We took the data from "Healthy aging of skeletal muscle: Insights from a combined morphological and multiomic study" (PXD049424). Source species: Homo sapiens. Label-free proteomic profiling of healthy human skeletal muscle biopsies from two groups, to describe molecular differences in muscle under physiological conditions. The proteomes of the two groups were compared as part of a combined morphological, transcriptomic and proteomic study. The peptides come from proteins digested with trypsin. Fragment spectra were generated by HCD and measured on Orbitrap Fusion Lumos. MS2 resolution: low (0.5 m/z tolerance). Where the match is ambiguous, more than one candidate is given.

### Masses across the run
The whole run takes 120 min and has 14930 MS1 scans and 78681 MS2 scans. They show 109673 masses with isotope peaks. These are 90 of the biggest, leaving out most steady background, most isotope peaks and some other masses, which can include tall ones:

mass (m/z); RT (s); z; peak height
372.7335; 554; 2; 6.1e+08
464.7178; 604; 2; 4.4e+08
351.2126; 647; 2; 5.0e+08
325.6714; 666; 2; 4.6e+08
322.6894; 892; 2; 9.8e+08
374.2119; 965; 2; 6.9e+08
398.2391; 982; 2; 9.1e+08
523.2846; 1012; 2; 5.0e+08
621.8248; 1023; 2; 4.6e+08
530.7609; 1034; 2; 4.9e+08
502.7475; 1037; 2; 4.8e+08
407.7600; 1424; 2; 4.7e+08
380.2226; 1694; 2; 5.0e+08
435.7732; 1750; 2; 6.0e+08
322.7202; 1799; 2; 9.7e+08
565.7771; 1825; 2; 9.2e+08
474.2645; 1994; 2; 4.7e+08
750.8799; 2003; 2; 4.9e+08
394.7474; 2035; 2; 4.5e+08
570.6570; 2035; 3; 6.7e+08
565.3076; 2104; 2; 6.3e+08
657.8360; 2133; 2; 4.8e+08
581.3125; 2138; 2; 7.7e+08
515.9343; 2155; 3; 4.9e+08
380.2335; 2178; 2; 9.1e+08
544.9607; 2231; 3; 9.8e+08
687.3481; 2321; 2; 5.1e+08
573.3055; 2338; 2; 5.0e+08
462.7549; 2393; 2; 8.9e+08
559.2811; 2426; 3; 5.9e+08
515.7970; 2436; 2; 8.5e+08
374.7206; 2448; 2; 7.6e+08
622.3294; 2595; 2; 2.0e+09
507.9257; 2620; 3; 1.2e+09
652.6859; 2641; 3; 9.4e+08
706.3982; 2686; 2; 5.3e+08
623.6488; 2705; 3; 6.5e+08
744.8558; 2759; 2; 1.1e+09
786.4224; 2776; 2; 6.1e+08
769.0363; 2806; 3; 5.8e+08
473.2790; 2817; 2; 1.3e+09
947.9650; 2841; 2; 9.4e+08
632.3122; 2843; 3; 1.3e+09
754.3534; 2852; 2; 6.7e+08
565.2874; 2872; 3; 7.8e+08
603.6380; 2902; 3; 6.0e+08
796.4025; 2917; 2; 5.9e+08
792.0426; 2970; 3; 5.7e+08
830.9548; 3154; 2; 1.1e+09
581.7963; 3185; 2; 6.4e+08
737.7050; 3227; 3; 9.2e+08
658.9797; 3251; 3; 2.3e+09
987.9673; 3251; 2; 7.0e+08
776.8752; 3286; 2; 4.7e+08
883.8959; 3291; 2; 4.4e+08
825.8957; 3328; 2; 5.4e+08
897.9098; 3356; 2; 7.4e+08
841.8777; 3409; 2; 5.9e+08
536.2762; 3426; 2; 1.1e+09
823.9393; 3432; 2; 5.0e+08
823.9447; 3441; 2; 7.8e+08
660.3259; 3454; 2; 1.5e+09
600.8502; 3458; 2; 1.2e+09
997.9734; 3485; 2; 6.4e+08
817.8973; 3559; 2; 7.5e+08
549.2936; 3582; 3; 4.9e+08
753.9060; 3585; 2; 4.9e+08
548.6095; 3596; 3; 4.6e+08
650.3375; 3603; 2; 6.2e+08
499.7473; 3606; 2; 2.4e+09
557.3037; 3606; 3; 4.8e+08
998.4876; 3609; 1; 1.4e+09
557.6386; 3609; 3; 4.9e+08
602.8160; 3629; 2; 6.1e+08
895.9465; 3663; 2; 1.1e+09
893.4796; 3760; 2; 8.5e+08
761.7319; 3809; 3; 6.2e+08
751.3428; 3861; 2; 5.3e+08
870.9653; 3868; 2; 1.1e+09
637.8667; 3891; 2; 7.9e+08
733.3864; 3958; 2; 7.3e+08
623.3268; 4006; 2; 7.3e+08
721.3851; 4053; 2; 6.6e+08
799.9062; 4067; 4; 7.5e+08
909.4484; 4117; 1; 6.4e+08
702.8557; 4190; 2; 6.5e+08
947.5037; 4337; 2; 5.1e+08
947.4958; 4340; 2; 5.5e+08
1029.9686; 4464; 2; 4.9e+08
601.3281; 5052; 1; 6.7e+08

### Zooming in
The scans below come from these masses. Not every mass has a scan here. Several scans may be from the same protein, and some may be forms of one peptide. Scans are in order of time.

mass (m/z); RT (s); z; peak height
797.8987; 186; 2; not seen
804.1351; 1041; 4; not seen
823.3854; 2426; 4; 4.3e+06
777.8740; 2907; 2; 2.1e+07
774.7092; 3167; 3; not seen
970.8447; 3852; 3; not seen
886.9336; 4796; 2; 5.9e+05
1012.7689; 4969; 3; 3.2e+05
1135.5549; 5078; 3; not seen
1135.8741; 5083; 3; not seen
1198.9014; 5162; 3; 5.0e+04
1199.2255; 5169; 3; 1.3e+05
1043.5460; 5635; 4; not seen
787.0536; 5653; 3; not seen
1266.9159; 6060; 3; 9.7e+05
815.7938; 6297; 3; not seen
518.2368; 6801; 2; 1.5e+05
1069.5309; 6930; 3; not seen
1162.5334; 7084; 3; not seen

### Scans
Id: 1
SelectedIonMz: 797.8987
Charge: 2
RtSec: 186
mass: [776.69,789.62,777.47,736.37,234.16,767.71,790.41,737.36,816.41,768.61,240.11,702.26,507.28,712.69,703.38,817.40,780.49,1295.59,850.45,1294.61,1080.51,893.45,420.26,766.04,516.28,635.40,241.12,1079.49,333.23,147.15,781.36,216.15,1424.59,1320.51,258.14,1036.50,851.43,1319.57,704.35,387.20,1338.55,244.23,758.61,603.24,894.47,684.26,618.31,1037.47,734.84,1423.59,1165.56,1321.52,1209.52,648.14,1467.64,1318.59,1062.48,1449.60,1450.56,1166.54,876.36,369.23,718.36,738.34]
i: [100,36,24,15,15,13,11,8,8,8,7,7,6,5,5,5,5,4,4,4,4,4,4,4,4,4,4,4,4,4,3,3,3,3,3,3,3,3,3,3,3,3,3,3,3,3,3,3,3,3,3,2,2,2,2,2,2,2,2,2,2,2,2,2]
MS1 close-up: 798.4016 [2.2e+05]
Ions assigned: [(147.15, "y_1"), (234.16, "y_2"), (333.23, "y_3"), (420.26, "y_4"), (507.28, "y_5"), (635.40, "y_6"), (736.37, "y_7"), (893.45, "y_8"), (1079.49, "y_10"), (258.14, "b_2"), (387.20, "b_3"), (516.28, "b_4"), (603.24, "b_5"), (702.26, "b_6"), (216.15, "y_2-H2O"), (618.31, "y_6-NH3"), (718.36, "y_7-H2O"), (876.36, "y_8-NH3"), (1062.48, "y_10-NH3"), (1319.57, "y_12-H2O"), (1449.60, "y_13-NH3"), (240.11, "b_2-H2O"), (369.23, "b_3-H2O"), (684.26, "b_6-H2O"), (737.36, "y_7 iso1"), (894.47, "y_8 iso1"), (1450.56, "y_13-NH3 iso1")]
Likeliest peptide: KEEESVR(cit)TQSSVSK - 0.90
From: Synaptopodin-2 (SYNPO2, Q9UMS6)

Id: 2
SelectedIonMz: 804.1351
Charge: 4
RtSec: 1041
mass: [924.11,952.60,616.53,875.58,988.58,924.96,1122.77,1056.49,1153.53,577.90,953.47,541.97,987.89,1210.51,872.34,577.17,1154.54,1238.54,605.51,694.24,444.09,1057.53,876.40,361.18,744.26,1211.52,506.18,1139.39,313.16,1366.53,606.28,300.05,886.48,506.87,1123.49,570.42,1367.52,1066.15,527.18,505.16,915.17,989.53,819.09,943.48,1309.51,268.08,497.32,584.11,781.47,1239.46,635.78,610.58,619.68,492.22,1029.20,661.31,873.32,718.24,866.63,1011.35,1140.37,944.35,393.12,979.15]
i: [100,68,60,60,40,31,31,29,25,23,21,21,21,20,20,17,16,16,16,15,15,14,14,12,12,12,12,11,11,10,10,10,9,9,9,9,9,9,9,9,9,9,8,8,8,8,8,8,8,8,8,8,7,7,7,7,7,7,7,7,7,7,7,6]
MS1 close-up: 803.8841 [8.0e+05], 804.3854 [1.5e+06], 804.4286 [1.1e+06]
Ions assigned: [(541.97, "y_8²⁺"), (1139.39, "y_9"), (570.42, "y_9²⁺"), (1238.54, "y_10"), (619.68, "y_10²⁺"), (988.58, "b_17²⁺"), (1066.15, "b_19²⁺"), (1123.49, "b_20²⁺"), (1140.37, "y_9 iso1"), (1239.46, "y_10 iso1")]
Likeliest peptide: YGEVEEMNVC(cam)DNLGDHLVGNVYVKFR(cit)R - 0.25; alternatively YGEVEEMNVC(cam)DNLGDHLVGN(deam)VYVKFRR - 0.10; alternatively RLQDLASMINVEYLNGSADGSESFQDPEK - 0.10; alternatively something unlisted - 0.55
From: Splicing factor U2AF 35 kDa subunit (U2AF1, Q01081), if the peptide is right

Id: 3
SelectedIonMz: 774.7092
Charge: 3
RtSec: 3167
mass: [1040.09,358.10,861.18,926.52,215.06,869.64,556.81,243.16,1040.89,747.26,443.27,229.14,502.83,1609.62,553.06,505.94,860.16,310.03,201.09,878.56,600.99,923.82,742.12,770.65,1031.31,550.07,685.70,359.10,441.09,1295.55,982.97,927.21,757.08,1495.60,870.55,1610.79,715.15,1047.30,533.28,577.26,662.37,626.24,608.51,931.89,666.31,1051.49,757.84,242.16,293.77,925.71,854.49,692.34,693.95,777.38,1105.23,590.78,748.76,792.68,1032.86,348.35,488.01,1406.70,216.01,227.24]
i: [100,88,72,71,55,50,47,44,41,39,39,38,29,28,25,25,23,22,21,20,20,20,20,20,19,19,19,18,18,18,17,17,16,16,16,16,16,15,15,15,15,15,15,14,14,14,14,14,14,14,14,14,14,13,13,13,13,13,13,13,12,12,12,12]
Ions assigned: [(310.03, "y_2"), (553.06, "y_4"), (666.31, "y_5"), (1051.49, "y_8"), (590.78, "y_9²⁺"), (1295.55, "y_10"), (1609.62, "y_13"), (869.64, "y_14²⁺"), (925.71, "y_15²⁺"), (982.97, "y_16²⁺"), (1040.09, "y_17²⁺"), (693.95, "y_17³⁺"), (243.16, "b_2"), (358.10, "b_3"), (777.38, "y_6-NH3"), (215.06, "a_2"), (359.10, "b_3 iso1"), (1610.79, "y_13 iso1")]
Likeliest peptide: LEDLLQDAQDEKEQLNEYK via the M+1 peak - 0.60; alternatively LEDLLQDAQ(deam)DEKEQLNEYK - 0.20; alternatively LEDLLQ(deam)DAQDEKEQLNEYK - 0.05
From: Plectin (PLEC, Q15149)

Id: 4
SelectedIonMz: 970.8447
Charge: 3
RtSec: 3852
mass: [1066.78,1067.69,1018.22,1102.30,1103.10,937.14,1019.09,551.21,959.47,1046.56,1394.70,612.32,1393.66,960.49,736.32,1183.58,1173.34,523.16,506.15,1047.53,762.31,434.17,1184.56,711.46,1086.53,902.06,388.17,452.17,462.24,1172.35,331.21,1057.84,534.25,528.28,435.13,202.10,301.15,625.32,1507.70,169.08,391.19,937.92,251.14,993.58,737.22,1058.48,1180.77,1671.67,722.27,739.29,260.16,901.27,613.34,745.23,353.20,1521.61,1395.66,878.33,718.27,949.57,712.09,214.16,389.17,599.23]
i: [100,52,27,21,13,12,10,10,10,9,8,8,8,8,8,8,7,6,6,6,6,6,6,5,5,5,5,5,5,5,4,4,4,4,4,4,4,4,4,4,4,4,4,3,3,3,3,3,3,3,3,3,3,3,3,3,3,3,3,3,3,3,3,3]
Ions assigned: [(260.16, "y_2"), (331.21, "y_3"), (612.32, "y_6"), (388.17, "y_7²⁺"), (959.47, "y_9"), (1046.56, "y_10"), (1183.58, "y_11"), (1393.66, "y_13"), (1507.70, "y_14"), (1018.22, "y_19²⁺"), (1066.78, "y_20²⁺"), (1102.30, "y_21²⁺"), (1180.77, "y_22²⁺"), (251.14, "b_2"), (452.17, "b_4"), (551.21, "b_5"), (434.17, "b_4-H2O"), (534.25, "b_5-NH3"), (762.31, "b_7-NH3"), (523.16, "a_5"), (613.34, "y_6 iso1"), (1047.53, "y_10 iso1"), (1184.56, "y_11 iso1"), (1394.70, "y_13 iso1")]
Likeliest peptide: YSSNVR(cit)APPPVAYNPIHSPSYPLAALK - 0.99
From: Synaptopodin-2 (SYNPO2, Q9UMS6)

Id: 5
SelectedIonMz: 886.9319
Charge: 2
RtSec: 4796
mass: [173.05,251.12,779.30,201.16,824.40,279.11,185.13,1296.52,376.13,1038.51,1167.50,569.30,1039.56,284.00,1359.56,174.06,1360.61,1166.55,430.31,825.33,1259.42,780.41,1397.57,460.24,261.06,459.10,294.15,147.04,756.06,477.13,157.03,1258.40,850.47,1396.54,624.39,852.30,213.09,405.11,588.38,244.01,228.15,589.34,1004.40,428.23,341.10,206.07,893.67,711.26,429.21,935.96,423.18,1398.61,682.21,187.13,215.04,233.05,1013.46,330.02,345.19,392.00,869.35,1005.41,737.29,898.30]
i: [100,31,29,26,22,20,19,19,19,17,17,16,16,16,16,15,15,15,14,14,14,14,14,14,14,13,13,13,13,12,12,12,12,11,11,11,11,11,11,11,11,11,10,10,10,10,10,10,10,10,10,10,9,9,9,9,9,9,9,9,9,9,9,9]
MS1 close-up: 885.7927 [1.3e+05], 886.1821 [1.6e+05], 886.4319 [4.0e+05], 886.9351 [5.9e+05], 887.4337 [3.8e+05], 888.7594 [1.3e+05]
Ions assigned: [(147.04, "y_1"), (624.39, "y_5"), (737.29, "y_6"), (824.40, "y_7"), (1038.51, "y_9"), (1166.55, "y_10"), (1396.54, "y_12"), (213.09, "b_2"), (376.13, "b_3"), (261.06, "y_2-NH3"), (185.13, "a_2"), (459.10, "b_4-H2O or y_4-H2O"), (477.13, "b_4 or y_4"), (825.33, "y_7 iso1")]
Likeliest peptide: DPYTEQTISLFQAMK via the M+1 peak - 0.90
From: Plectin (PLEC, Q15149)

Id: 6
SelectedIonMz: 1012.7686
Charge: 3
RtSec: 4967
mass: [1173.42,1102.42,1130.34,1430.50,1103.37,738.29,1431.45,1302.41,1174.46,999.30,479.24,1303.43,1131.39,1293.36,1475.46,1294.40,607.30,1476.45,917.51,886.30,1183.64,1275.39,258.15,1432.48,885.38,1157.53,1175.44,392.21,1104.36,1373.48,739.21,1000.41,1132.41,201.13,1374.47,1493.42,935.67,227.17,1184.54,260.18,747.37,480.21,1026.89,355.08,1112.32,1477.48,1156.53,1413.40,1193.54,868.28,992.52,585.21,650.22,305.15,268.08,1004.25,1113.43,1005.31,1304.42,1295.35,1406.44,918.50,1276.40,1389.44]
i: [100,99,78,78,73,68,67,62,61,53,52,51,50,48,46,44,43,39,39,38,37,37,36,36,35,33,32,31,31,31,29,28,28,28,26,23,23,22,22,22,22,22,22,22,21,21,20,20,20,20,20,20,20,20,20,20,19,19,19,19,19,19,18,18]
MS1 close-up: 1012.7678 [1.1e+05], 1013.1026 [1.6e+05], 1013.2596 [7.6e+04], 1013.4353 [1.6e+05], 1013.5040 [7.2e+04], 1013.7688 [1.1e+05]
Ions assigned: [(305.15, "y_3"), (392.21, "y_4"), (479.24, "y_5"), (607.30, "y_6"), (738.29, "y_7"), (885.38, "y_8"), (999.30, "y_9"), (1102.42, "y_10"), (1173.42, "y_11"), (1302.41, "y_12"), (1373.48, "y_13"), (1430.50, "y_14"), (886.30, "b_11"), (1130.34, "b_13"), (1293.36, "b_14"), (1406.44, "b_15"), (1493.42, "b_16"), (747.37, "b_16²⁺"), (585.21, "b_8-H2O"), (1112.32, "b_13-H2O"), (1275.39, "b_14-H2O"), (201.13, "b_6²⁺ or y_2-NH3"), (480.21, "y_5 iso1"), (1000.41, "y_9 iso1"), (1103.37, "y_10 iso1"), (1131.39, "b_13 iso1"), (1174.46, "y_11 iso1"), (1276.40, "b_14-H2O iso1"), (1294.40, "b_14 iso1"), (1303.43, "y_12 iso1"), (1374.47, "y_13 iso1"), (1431.45, "y_14 iso1")]
Likeliest peptide: GTGAGGDSGPEEDYLSLGAEACNFMQSSSAK - 0.99
From: Synaptopodin-2 (SYNPO2, Q9UMS6)

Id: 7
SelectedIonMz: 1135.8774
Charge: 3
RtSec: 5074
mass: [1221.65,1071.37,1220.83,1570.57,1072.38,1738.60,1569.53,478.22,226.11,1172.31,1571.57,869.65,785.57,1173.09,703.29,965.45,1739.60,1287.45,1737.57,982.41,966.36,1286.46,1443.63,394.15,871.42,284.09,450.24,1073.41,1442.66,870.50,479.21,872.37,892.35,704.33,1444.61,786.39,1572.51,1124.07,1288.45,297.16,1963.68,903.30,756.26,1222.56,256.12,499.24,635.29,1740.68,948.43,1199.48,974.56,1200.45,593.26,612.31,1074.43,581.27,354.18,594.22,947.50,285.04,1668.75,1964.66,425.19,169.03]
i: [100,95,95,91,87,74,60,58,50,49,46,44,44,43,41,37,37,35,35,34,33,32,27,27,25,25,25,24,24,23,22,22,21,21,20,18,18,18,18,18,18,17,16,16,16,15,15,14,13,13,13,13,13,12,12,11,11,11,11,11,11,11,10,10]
Ions assigned: [(478.22, "y_4"), (593.26, "y_5"), (297.16, "y_5²⁺"), (756.26, "y_6"), (903.30, "y_7"), (1071.37, "y_9"), (1200.45, "y_10"), (1287.45, "y_11"), (1570.57, "y_13"), (1738.60, "y_15"), (1963.68, "y_17"), (982.41, "y_17²⁺"), (1124.07, "y_19²⁺"), (1172.31, "y_20²⁺"), (1220.83, "y_21²⁺"), (612.31, "b_7"), (965.45, "b_11"), (1442.66, "b_15"), (226.11, "b_3-H2O"), (947.50, "b_11-H2O"), (948.43, "b_11-NH3"), (479.21, "y_4 iso1"), (1288.45, "y_11 iso1"), (1571.57, "y_13 iso1"), (1739.60, "y_15 iso1"), (1964.66, "y_17 iso1")]
Likeliest peptide: GVSSPIAGPAQPPPWPQPAPWSQ(deam)PAFYDSSER - 0.50; alternatively GVSSPIAGPAQPPPWPQ(deam)PAPWSQPAFYDSSER - 0.30; alternatively something unlisted - 0.20
The fragments leave the site open.
From: Synaptopodin-2 (SYNPO2, Q9UMS6), if the peptide is right

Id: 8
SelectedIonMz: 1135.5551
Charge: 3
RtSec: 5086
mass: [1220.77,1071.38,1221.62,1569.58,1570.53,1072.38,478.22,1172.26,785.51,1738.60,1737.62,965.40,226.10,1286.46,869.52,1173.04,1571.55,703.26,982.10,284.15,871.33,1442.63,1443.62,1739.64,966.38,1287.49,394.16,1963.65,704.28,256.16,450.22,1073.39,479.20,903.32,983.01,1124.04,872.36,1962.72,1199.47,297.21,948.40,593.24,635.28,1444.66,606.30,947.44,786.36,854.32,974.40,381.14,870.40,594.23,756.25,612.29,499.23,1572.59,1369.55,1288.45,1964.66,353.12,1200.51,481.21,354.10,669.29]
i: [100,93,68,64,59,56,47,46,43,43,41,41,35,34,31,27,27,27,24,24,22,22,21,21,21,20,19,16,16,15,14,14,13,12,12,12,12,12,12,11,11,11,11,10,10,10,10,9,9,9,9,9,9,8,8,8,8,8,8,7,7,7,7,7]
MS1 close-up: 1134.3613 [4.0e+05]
Ions assigned: [(478.22, "y_4"), (593.24, "y_5"), (297.21, "y_5²⁺"), (756.25, "y_6"), (903.32, "y_7"), (974.40, "y_8"), (1071.38, "y_9"), (1199.47, "y_10"), (1286.46, "y_11"), (1569.58, "y_13"), (785.51, "y_13²⁺"), (1737.62, "y_15"), (869.52, "y_15²⁺"), (1962.72, "y_17"), (982.10, "y_17²⁺"), (1172.26, "y_20²⁺"), (1220.77, "y_21²⁺"), (612.29, "b_7"), (669.29, "b_8"), (965.40, "b_11"), (1442.63, "b_15"), (226.10, "b_3-H2O"), (947.44, "b_11-H2O"), (948.40, "b_11-NH3"), (479.20, "y_4 iso1"), (966.38, "b_11 iso1"), (1072.38, "y_9 iso1"), (1200.51, "y_10 iso1"), (1287.49, "y_11 iso1"), (1443.62, "b_15 iso1"), (1570.53, "y_13 iso1"), (1738.60, "y_15 iso1"), (1963.65, "y_17 iso1")]
Likeliest peptide: GVSSPIAGPAQPPPWPQPAPWSQPAFYDSSER - 0.90
From: Synaptopodin-2 (SYNPO2, Q9UMS6)

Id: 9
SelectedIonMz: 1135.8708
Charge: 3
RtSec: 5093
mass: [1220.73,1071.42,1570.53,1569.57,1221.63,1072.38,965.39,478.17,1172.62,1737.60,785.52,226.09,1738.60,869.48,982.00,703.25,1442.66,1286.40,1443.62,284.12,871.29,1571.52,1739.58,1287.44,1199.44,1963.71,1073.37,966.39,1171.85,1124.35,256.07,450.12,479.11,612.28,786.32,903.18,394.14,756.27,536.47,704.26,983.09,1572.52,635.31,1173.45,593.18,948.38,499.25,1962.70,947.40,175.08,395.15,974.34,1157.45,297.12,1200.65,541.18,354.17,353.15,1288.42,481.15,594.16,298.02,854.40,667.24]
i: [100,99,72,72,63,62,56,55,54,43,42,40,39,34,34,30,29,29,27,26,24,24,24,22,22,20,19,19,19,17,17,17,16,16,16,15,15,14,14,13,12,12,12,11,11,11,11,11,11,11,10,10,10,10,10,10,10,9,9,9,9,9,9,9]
Ions assigned: [(175.08, "y_1"), (478.17, "y_4"), (593.18, "y_5"), (297.12, "y_5²⁺"), (756.27, "y_6"), (903.18, "y_7"), (974.34, "y_8"), (1071.42, "y_9"), (1199.44, "y_10"), (1286.40, "y_11"), (1569.57, "y_13"), (785.52, "y_13²⁺"), (1737.60, "y_15"), (869.48, "y_15²⁺"), (1963.71, "y_17"), (982.00, "y_17²⁺"), (1124.35, "y_19²⁺"), (1172.62, "y_20²⁺"), (1220.73, "y_21²⁺"), (541.18, "b_6"), (612.28, "b_7"), (965.39, "b_11"), (1442.66, "b_15"), (226.09, "b_3-H2O"), (947.40, "b_11-H2O"), (948.38, "b_11-NH3"), (479.11, "y_4 iso1"), (966.39, "b_11 iso1"), (1072.38, "y_9 iso1"), (1287.44, "y_11 iso1"), (1443.62, "b_15 iso1"), (1570.53, "y_13 iso1"), (1738.60, "y_15 iso1")]
Likeliest peptide: GVSSPIAGPAQPPPWPQ(deam)PAPWSQPAFYDSSER - 0.45; alternatively GVSSPIAGPAQPPPWPQPAPWSQPAFYDSSER via the M+1 peak - 0.35; alternatively GVSSPIAGPAQ(deam)PPPWPQPAPWSQPAFYDSSER - 0.10; alternatively something unlisted - 0.10
From: Synaptopodin-2 (SYNPO2, Q9UMS6)

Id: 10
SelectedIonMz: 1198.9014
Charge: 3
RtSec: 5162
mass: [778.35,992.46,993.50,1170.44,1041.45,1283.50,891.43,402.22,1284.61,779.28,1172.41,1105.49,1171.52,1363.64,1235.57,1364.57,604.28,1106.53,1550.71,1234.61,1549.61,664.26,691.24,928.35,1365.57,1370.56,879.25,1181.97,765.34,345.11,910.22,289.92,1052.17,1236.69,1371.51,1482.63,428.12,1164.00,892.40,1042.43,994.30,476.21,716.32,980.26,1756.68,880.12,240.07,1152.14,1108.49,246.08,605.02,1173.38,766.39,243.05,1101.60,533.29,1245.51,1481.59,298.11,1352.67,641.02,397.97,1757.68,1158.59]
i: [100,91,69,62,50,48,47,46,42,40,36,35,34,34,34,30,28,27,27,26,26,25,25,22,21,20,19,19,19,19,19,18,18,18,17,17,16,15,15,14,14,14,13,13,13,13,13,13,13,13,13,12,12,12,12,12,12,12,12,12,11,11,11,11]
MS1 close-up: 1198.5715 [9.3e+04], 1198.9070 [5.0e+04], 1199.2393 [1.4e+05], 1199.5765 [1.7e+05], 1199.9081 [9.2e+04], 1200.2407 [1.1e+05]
Ions assigned: [(246.08, "y_2"), (345.11, "y_3"), (402.22, "y_4"), (604.28, "y_6"), (691.24, "y_7"), (778.35, "y_8"), (891.43, "y_9"), (992.46, "y_10"), (1105.49, "y_11"), (1234.61, "y_12"), (1363.64, "y_13"), (1549.61, "y_14"), (664.26, "b_6"), (765.34, "b_7"), (928.35, "b_8"), (1041.45, "b_9"), (1170.44, "b_10"), (1283.50, "b_11"), (1370.56, "b_12"), (1756.68, "b_15"), (879.25, "b_15²⁺"), (1245.51, "b_20²⁺"), (1481.59, "b_13-H2O"), (1482.63, "b_13-NH3"), (1172.41, "b_19-H2O²⁺ or b_19-NH3²⁺"), (1352.67, "b_22²⁺ or b_12-H2O"), (779.28, "y_8 iso1"), (892.40, "y_9 iso1"), (993.50, "y_10 iso1"), (1042.43, "b_9 iso1"), (1106.53, "y_11 iso1"), (1171.52, "b_10 iso1"), (1284.61, "b_11 iso1"), (1364.57, "y_13 iso1"), (1371.51, "b_12 iso1"), (1550.71, "y_14 iso1"), (1757.68, "b_15 iso1")]
Likeliest peptide: GLIDHQTYLELSEQEC(cam)EWEEITISSSDGVVK - 0.99
From: Plectin (PLEC, Q15149)

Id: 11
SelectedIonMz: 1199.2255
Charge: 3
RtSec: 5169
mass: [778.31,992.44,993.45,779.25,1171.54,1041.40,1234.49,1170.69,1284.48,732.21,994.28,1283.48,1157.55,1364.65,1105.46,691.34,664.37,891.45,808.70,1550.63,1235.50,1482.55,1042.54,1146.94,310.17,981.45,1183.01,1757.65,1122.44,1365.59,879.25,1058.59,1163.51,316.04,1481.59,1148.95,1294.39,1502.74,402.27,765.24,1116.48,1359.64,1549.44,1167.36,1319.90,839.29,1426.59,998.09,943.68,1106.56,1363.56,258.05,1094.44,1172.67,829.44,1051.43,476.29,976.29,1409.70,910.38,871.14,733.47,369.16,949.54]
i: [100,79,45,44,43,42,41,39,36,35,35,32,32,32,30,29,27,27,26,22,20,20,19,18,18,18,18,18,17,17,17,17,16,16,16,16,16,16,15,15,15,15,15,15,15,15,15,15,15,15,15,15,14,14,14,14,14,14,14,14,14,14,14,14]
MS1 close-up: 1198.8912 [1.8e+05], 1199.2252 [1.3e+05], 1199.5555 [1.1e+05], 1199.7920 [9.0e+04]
Ions assigned: [(402.27, "y_4"), (691.34, "y_7"), (778.31, "y_8"), (891.45, "y_9"), (992.44, "y_10"), (1105.46, "y_11"), (1234.49, "y_12"), (1363.56, "y_13"), (664.37, "b_6"), (765.24, "b_7"), (1041.40, "b_9"), (1170.69, "b_10"), (1283.48, "b_11"), (1757.65, "b_15"), (879.25, "b_15²⁺"), (1409.70, "b_23²⁺"), (910.38, "b_8-H2O"), (1481.59, "b_13-H2O"), (1482.55, "b_13-NH3"), (779.25, "y_8 iso1"), (993.45, "y_10 iso1"), (1042.54, "b_9 iso1"), (1106.56, "y_11 iso1"), (1235.50, "y_12 iso1")]
Likeliest peptide: GLIDHQTYLELSEQ(deam)EC(cam)EWEEITISSSDGVVK - 0.50; alternatively GLIDHQTYLELSEQEC(cam)EWEEITISSSDGVVK via the M+1 peak - 0.25; alternatively something unlisted - 0.25
Deamidation and a 13C precursor both add about 1 Da.
From: Plectin (PLEC, Q15149), if the peptide is right

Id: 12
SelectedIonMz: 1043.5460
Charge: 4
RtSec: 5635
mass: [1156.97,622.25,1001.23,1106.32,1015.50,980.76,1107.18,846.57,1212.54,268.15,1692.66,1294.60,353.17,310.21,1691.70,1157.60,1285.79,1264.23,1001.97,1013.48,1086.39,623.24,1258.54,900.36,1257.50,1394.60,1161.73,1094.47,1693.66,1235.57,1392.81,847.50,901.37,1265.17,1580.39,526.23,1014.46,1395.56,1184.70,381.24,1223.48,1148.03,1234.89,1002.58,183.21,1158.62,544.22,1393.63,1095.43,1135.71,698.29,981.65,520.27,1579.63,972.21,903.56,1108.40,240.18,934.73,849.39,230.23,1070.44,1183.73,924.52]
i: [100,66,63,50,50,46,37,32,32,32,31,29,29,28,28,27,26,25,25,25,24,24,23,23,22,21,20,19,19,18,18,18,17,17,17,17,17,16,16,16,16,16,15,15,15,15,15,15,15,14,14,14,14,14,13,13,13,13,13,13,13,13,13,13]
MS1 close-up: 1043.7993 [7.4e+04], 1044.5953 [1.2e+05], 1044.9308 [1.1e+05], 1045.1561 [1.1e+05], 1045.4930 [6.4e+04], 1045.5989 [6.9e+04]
Ions assigned: [(310.21, "y_2"), (622.25, "y_5"), (849.39, "y_8"), (1095.43, "y_10"), (1258.54, "y_11"), (1395.56, "y_12"), (903.56, "y_16²⁺"), (1106.32, "y_20²⁺"), (1285.79, "y_23²⁺"), (1392.81, "y_25²⁺"), (1579.63, "y_29²⁺"), (268.15, "b_3"), (381.24, "b_4"), (698.29, "b_7"), (900.36, "b_9"), (1013.48, "b_10"), (1183.73, "b_23²⁺"), (240.18, "a_3"), (353.17, "a_4"), (980.76, "b_19²⁺ or y_27³⁺"), (1235.57, "y_22²⁺ or y_34³⁺"), (623.24, "y_5 iso1"), (1014.46, "b_10 iso1")]
Likeliest peptide: LPGISETAMIFAGVDVTKEPIPVLPTVHYN(deam)MGGIPTNYK - 0.75; alternatively LPGISETAMIFAGVDVTKEPIPVLPTVHYNMGGIPTNYK via the M+1 peak - 0.10; alternatively something unlisted - 0.15
From: Succinate dehydrogenase [ubiquinone] flavoprotein subunit, mitochondrial (SDHA, P31040)

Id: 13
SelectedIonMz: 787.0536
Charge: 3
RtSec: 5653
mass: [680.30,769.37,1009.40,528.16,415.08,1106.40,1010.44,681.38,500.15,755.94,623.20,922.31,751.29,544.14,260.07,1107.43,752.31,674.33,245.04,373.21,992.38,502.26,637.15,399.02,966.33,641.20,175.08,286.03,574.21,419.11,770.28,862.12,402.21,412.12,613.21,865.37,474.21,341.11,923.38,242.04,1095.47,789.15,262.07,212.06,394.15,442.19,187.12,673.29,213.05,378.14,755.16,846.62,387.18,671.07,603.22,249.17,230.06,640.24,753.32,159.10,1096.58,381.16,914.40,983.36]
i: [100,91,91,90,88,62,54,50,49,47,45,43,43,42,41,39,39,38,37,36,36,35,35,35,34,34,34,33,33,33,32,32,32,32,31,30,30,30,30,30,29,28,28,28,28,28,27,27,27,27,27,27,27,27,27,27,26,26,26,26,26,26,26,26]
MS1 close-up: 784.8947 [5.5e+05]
Ions assigned: [(175.08, "y_1"), (262.07, "y_2"), (419.11, "y_3"), (623.20, "y_5"), (680.30, "y_6"), (341.11, "y_6²⁺"), (751.29, "y_7"), (865.37, "y_8"), (922.31, "y_9"), (1009.40, "y_10"), (673.29, "y_19³⁺"), (230.06, "b_3"), (387.18, "b_8²⁺"), (1106.40, "b_11"), (212.06, "b_3-H2O"), (412.12, "b_5-H2O"), (681.38, "y_6 iso1"), (923.38, "y_9 iso1"), (1010.44, "y_10 iso1"), (1107.43, "b_11 iso1")]
Likeliest peptide: AGTLSITEFADMLSGNAGGFR(cit)SR - 0.90
From: Plectin (PLEC, Q15149)

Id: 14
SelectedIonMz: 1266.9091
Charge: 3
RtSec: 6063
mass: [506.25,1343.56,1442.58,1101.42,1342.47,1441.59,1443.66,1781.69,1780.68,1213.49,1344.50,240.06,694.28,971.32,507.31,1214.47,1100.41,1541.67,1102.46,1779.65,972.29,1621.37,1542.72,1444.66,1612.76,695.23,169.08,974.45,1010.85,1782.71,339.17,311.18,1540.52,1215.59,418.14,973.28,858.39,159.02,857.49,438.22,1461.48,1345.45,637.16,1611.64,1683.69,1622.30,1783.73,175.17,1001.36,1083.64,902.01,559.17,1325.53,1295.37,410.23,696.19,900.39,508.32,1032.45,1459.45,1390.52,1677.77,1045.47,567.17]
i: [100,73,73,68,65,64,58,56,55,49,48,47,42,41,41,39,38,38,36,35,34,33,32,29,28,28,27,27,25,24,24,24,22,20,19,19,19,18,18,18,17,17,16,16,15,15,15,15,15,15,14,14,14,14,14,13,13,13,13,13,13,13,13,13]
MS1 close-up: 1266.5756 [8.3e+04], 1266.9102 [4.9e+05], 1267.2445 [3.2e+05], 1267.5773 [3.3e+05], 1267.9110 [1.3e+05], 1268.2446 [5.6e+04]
Ions assigned: [(175.17, "y_1"), (506.25, "y_4"), (637.16, "y_5"), (694.28, "y_6"), (857.49, "y_7"), (1101.42, "y_9"), (1214.47, "y_10"), (1343.56, "y_11"), (1442.58, "y_12"), (1541.67, "y_13"), (1612.76, "y_14"), (1683.69, "y_15"), (1780.68, "y_16"), (1677.77, "y_30²⁺"), (559.17, "b_5"), (1045.47, "b_10"), (1295.37, "b_12"), (1325.53, "y_11-H2O"), (1611.64, "y_29-H2O²⁺"), (1441.59, "b_13-NH3"), (418.14, "a_4"), (974.45, "b_17²⁺ or b_9"), (1001.36, "b_18-NH3²⁺ or b_18-H2O²⁺"), (159.02, "imm. W"), (507.31, "y_4 iso1"), (1102.46, "y_9 iso1"), (1215.59, "y_10 iso1"), (1344.50, "y_11 iso1"), (1443.66, "y_12 iso1"), (1542.72, "y_13 iso1"), (1781.69, "y_16 iso1")]
Likeliest peptide: GSDWLGDQDAIHYMTEQAPAAVVELEN(deam)YGMPFSR - 0.65; alternatively GSDWLGDQDAIHYMTEQAPAAVVELENYGMPFSR via the M+1 peak - 0.10; alternatively GSDWLGDQDAIHYMTEQ(deam)APAAVVELENYGMPFSR - 0.05; alternatively something unlisted - 0.20
From: Succinate dehydrogenase [ubiquinone] flavoprotein subunit, mitochondrial (SDHA, P31040), if the peptide is right

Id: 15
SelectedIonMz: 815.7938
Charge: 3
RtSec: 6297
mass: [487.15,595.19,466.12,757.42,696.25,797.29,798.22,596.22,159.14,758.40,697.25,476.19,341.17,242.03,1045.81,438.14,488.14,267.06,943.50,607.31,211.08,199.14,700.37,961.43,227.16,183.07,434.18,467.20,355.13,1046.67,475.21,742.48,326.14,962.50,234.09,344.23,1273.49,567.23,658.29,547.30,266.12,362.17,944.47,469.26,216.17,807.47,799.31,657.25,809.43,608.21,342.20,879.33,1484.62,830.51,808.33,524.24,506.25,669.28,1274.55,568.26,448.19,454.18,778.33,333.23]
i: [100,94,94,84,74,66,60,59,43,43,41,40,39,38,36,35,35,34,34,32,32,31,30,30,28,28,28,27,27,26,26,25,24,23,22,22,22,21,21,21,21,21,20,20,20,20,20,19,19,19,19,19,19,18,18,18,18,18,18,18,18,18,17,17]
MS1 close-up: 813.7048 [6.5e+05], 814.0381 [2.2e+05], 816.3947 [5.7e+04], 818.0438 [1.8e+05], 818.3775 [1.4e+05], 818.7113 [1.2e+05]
Ions assigned: [(234.09, "y_2"), (333.23, "y_3"), (434.18, "y_4"), (547.30, "y_5"), (757.42, "y_7"), (943.50, "y_8"), (1273.49, "y_11"), (1045.81, "y_19²⁺"), (227.16, "b_2"), (355.13, "b_3"), (830.51, "b_8"), (961.43, "b_9"), (216.17, "y_2-H2O"), (700.37, "b_7-NH3"), (199.14, "a_2"), (742.48, "y_13²⁺ or b_14-H2O²⁺"), (809.43, "prec-H2O³⁺"), (159.14, "imm. W"), (758.40, "y_7 iso1"), (944.47, "y_8 iso1"), (962.50, "b_9 iso1"), (1274.55, "y_11 iso1")]
Likeliest peptide: LLQPPAPIMPLDTNWPLLTVSK via the M+1 peak - 0.85; alternatively something unlisted - 0.15
From: Coatomer subunit alpha (COPA, P53621)

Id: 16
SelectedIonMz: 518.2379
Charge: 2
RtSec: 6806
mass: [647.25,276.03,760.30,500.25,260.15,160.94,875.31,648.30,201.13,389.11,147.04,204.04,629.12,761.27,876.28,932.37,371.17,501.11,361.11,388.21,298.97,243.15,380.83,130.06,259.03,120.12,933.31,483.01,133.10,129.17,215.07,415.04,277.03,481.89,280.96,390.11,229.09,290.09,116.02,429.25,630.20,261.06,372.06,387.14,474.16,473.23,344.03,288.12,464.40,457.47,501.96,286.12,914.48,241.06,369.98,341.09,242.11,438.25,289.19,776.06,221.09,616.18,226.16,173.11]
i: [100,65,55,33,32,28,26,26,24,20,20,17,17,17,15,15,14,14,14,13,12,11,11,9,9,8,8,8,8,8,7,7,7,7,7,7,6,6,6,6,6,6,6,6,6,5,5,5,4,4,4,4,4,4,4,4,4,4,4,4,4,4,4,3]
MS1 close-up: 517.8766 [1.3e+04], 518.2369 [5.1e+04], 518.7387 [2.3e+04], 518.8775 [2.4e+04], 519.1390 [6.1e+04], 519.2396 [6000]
Ions assigned: [(147.04, "y_1"), (260.15, "y_2"), (647.25, "y_5"), (388.21, "y_6²⁺"), (261.06, "b_2"), (130.06, "y_1-NH3"), (629.12, "b_5-H2O"), (361.11, "a_3"), (243.15, "y_2-NH3 or b_2-H2O"), (371.17, "y_3-H2O or b_3-H2O"), (389.11, "b_3 or y_3"), (500.25, "y_4-H2O or b_4-H2O"), (648.30, "y_5 iso1")]
Likeliest peptide: MEQEEELK - 0.90
From: Cilia- and flagella-associated protein 45 (CFAP45, Q9UL16)

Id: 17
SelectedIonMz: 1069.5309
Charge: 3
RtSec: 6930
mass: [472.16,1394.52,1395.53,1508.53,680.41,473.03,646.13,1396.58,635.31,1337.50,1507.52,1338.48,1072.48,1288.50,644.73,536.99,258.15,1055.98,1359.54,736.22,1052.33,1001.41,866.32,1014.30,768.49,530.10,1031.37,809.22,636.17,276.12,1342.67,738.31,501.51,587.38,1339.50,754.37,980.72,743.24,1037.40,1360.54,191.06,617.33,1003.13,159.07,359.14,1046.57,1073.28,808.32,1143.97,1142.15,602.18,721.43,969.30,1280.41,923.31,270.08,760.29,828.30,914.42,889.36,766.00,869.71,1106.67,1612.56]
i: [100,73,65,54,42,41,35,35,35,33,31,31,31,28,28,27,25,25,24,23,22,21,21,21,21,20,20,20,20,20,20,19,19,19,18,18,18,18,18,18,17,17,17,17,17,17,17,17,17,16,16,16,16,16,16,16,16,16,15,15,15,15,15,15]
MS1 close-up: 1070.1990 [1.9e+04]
Ions assigned: [(276.12, "y_2"), (472.16, "y_4"), (635.31, "y_5"), (1280.41, "y_11"), (1337.50, "y_12"), (1394.52, "y_13"), (1507.52, "y_14"), (754.37, "y_14²⁺"), (646.13, "b_7"), (760.29, "b_8"), (1001.41, "b_10"), (1072.48, "b_11"), (587.38, "b_12²⁺"), (1288.50, "b_13"), (644.73, "b_13²⁺"), (1359.54, "b_14"), (680.41, "b_14²⁺"), (258.15, "y_2-H2O"), (743.24, "b_8-NH3"), (191.06, "a_2"), (473.03, "y_4 iso1"), (1073.28, "b_11 iso1"), (1338.48, "y_12 iso1"), (1360.54, "b_14 iso1"), (1395.53, "y_13 iso1")]
Likeliest peptide: AFAGDIANQLATDAVQILGGNGFN(-nh3)TEYPVEK - 0.20; alternatively AFAGDIANQLATDAVQILGGN(-nh3)GFNTEYPVEK - 0.20; alternatively something unlisted - 0.60
The fragments leave the site open.
From: Medium-chain specific acyl-CoA dehydrogenase, mitochondrial (ACADM, P11310), if the peptide is right

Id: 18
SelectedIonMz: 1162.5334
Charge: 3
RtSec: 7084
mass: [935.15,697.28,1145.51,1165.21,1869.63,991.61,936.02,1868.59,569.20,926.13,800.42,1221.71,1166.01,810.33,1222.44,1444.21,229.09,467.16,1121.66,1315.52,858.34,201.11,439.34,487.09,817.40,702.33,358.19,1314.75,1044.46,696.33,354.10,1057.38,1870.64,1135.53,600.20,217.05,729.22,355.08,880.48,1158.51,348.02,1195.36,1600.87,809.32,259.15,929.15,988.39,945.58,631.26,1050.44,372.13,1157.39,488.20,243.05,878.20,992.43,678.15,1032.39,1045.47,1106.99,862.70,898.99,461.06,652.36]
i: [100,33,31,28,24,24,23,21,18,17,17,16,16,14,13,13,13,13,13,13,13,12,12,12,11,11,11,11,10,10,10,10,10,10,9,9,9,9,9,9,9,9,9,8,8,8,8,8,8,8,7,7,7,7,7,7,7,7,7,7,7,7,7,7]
Ions assigned: [(631.26, "y_5"), (702.33, "y_6"), (817.40, "y_7"), (945.58, "y_8"), (991.61, "y_17²⁺"), (1057.38, "y_18²⁺"), (1121.66, "y_19²⁺"), (1165.21, "y_20²⁺"), (1221.71, "y_21²⁺"), (1314.75, "y_22²⁺"), (229.09, "b_2"), (358.19, "b_3"), (487.09, "b_4"), (600.20, "b_5"), (729.22, "b_6"), (858.34, "b_7"), (1044.46, "b_8"), (1157.39, "b_9"), (1145.51, "b_19²⁺"), (926.13, "y_16-H2O²⁺"), (201.11, "a_2"), (800.42, "y_13²⁺ or y_7-NH3"), (935.15, "y_16²⁺ or b_16-H2O²⁺"), (1045.47, "b_8 iso1")]
Likeliest peptide: DLEELEEWISEMLPTAC(cam)DESYKDATNIQR - 0.99
From: Spectrin alpha chain, erythrocytic 1 (SPTA1, P02549)

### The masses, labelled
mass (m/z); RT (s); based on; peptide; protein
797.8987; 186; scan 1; KEEESVR(cit)TQSSVSK; SYNPO2
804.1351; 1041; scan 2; YGEVEEMNVC(cam)DNLGDHLVGNVYVKFR(cit)R (only a guess); U2AF1, if the peptide is right
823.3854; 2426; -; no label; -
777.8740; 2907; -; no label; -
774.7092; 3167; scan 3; LEDLLQDAQDEKEQLNEYK via the M+1 peak (modification uncertain); PLEC
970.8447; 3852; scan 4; YSSNVR(cit)APPPVAYNPIHSPSYPLAALK; SYNPO2
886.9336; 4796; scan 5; DPYTEQTISLFQAMK via the M+1 peak; PLEC
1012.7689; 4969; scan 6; GTGAGGDSGPEEDYLSLGAEACNFMQSSSAK; SYNPO2
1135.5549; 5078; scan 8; GVSSPIAGPAQPPPWPQPAPWSQPAFYDSSER; SYNPO2
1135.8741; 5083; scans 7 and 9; GVSSPIAGPAQPPPWPQPAPWSQ(deam)PAFYDSSER (only a guess); SYNPO2, if the peptide is right
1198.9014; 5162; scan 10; GLIDHQTYLELSEQEC(cam)EWEEITISSSDGVVK; PLEC
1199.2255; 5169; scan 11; GLIDHQTYLELSEQ(deam)EC(cam)EWEEITISSSDGVVK (only a guess); PLEC, if the peptide is right
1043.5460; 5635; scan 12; LPGISETAMIFAGVDVTKEPIPVLPTVHYN(deam)MGGIPTNYK (modification uncertain); SDHA
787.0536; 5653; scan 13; AGTLSITEFADMLSGNAGGFR(cit)SR; PLEC
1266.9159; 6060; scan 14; GSDWLGDQDAIHYMTEQAPAAVVELEN(deam)YGMPFSR (uncertain); SDHA, if the peptide is right
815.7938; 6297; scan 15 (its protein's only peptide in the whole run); LLQPPAPIMPLDTNWPLLTVSK via the M+1 peak; COPA (rests on one peptide)
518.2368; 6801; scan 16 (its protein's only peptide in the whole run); MEQEEELK; CFAP45 (rests on one peptide)
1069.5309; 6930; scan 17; AFAGDIANQLATDAVQILGGNGFN(-nh3)TEYPVEK (only a guess); ACADM, if the peptide is right
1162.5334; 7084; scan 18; DLEELEEWISEMLPTAC(cam)DESYKDATNIQR; SPTA1

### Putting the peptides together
- Scans 1, 4, 6, 8 and 9: 4 peptides of Synaptopodin-2 (SYNPO2, Q9UMS6). These scans cover residues 539-552, 635-666, 722-752 and 913-939 of its 1093 residues. Scan 7 may belong here too.
- Scans 3, 5, 10 and 13: 4 peptides of Plectin (PLEC, Q15149). These scans cover residues 897-915, 3910-3924, 4298-4328 and 4361-4383 of its 4684 residues. Scan 11 may belong here too.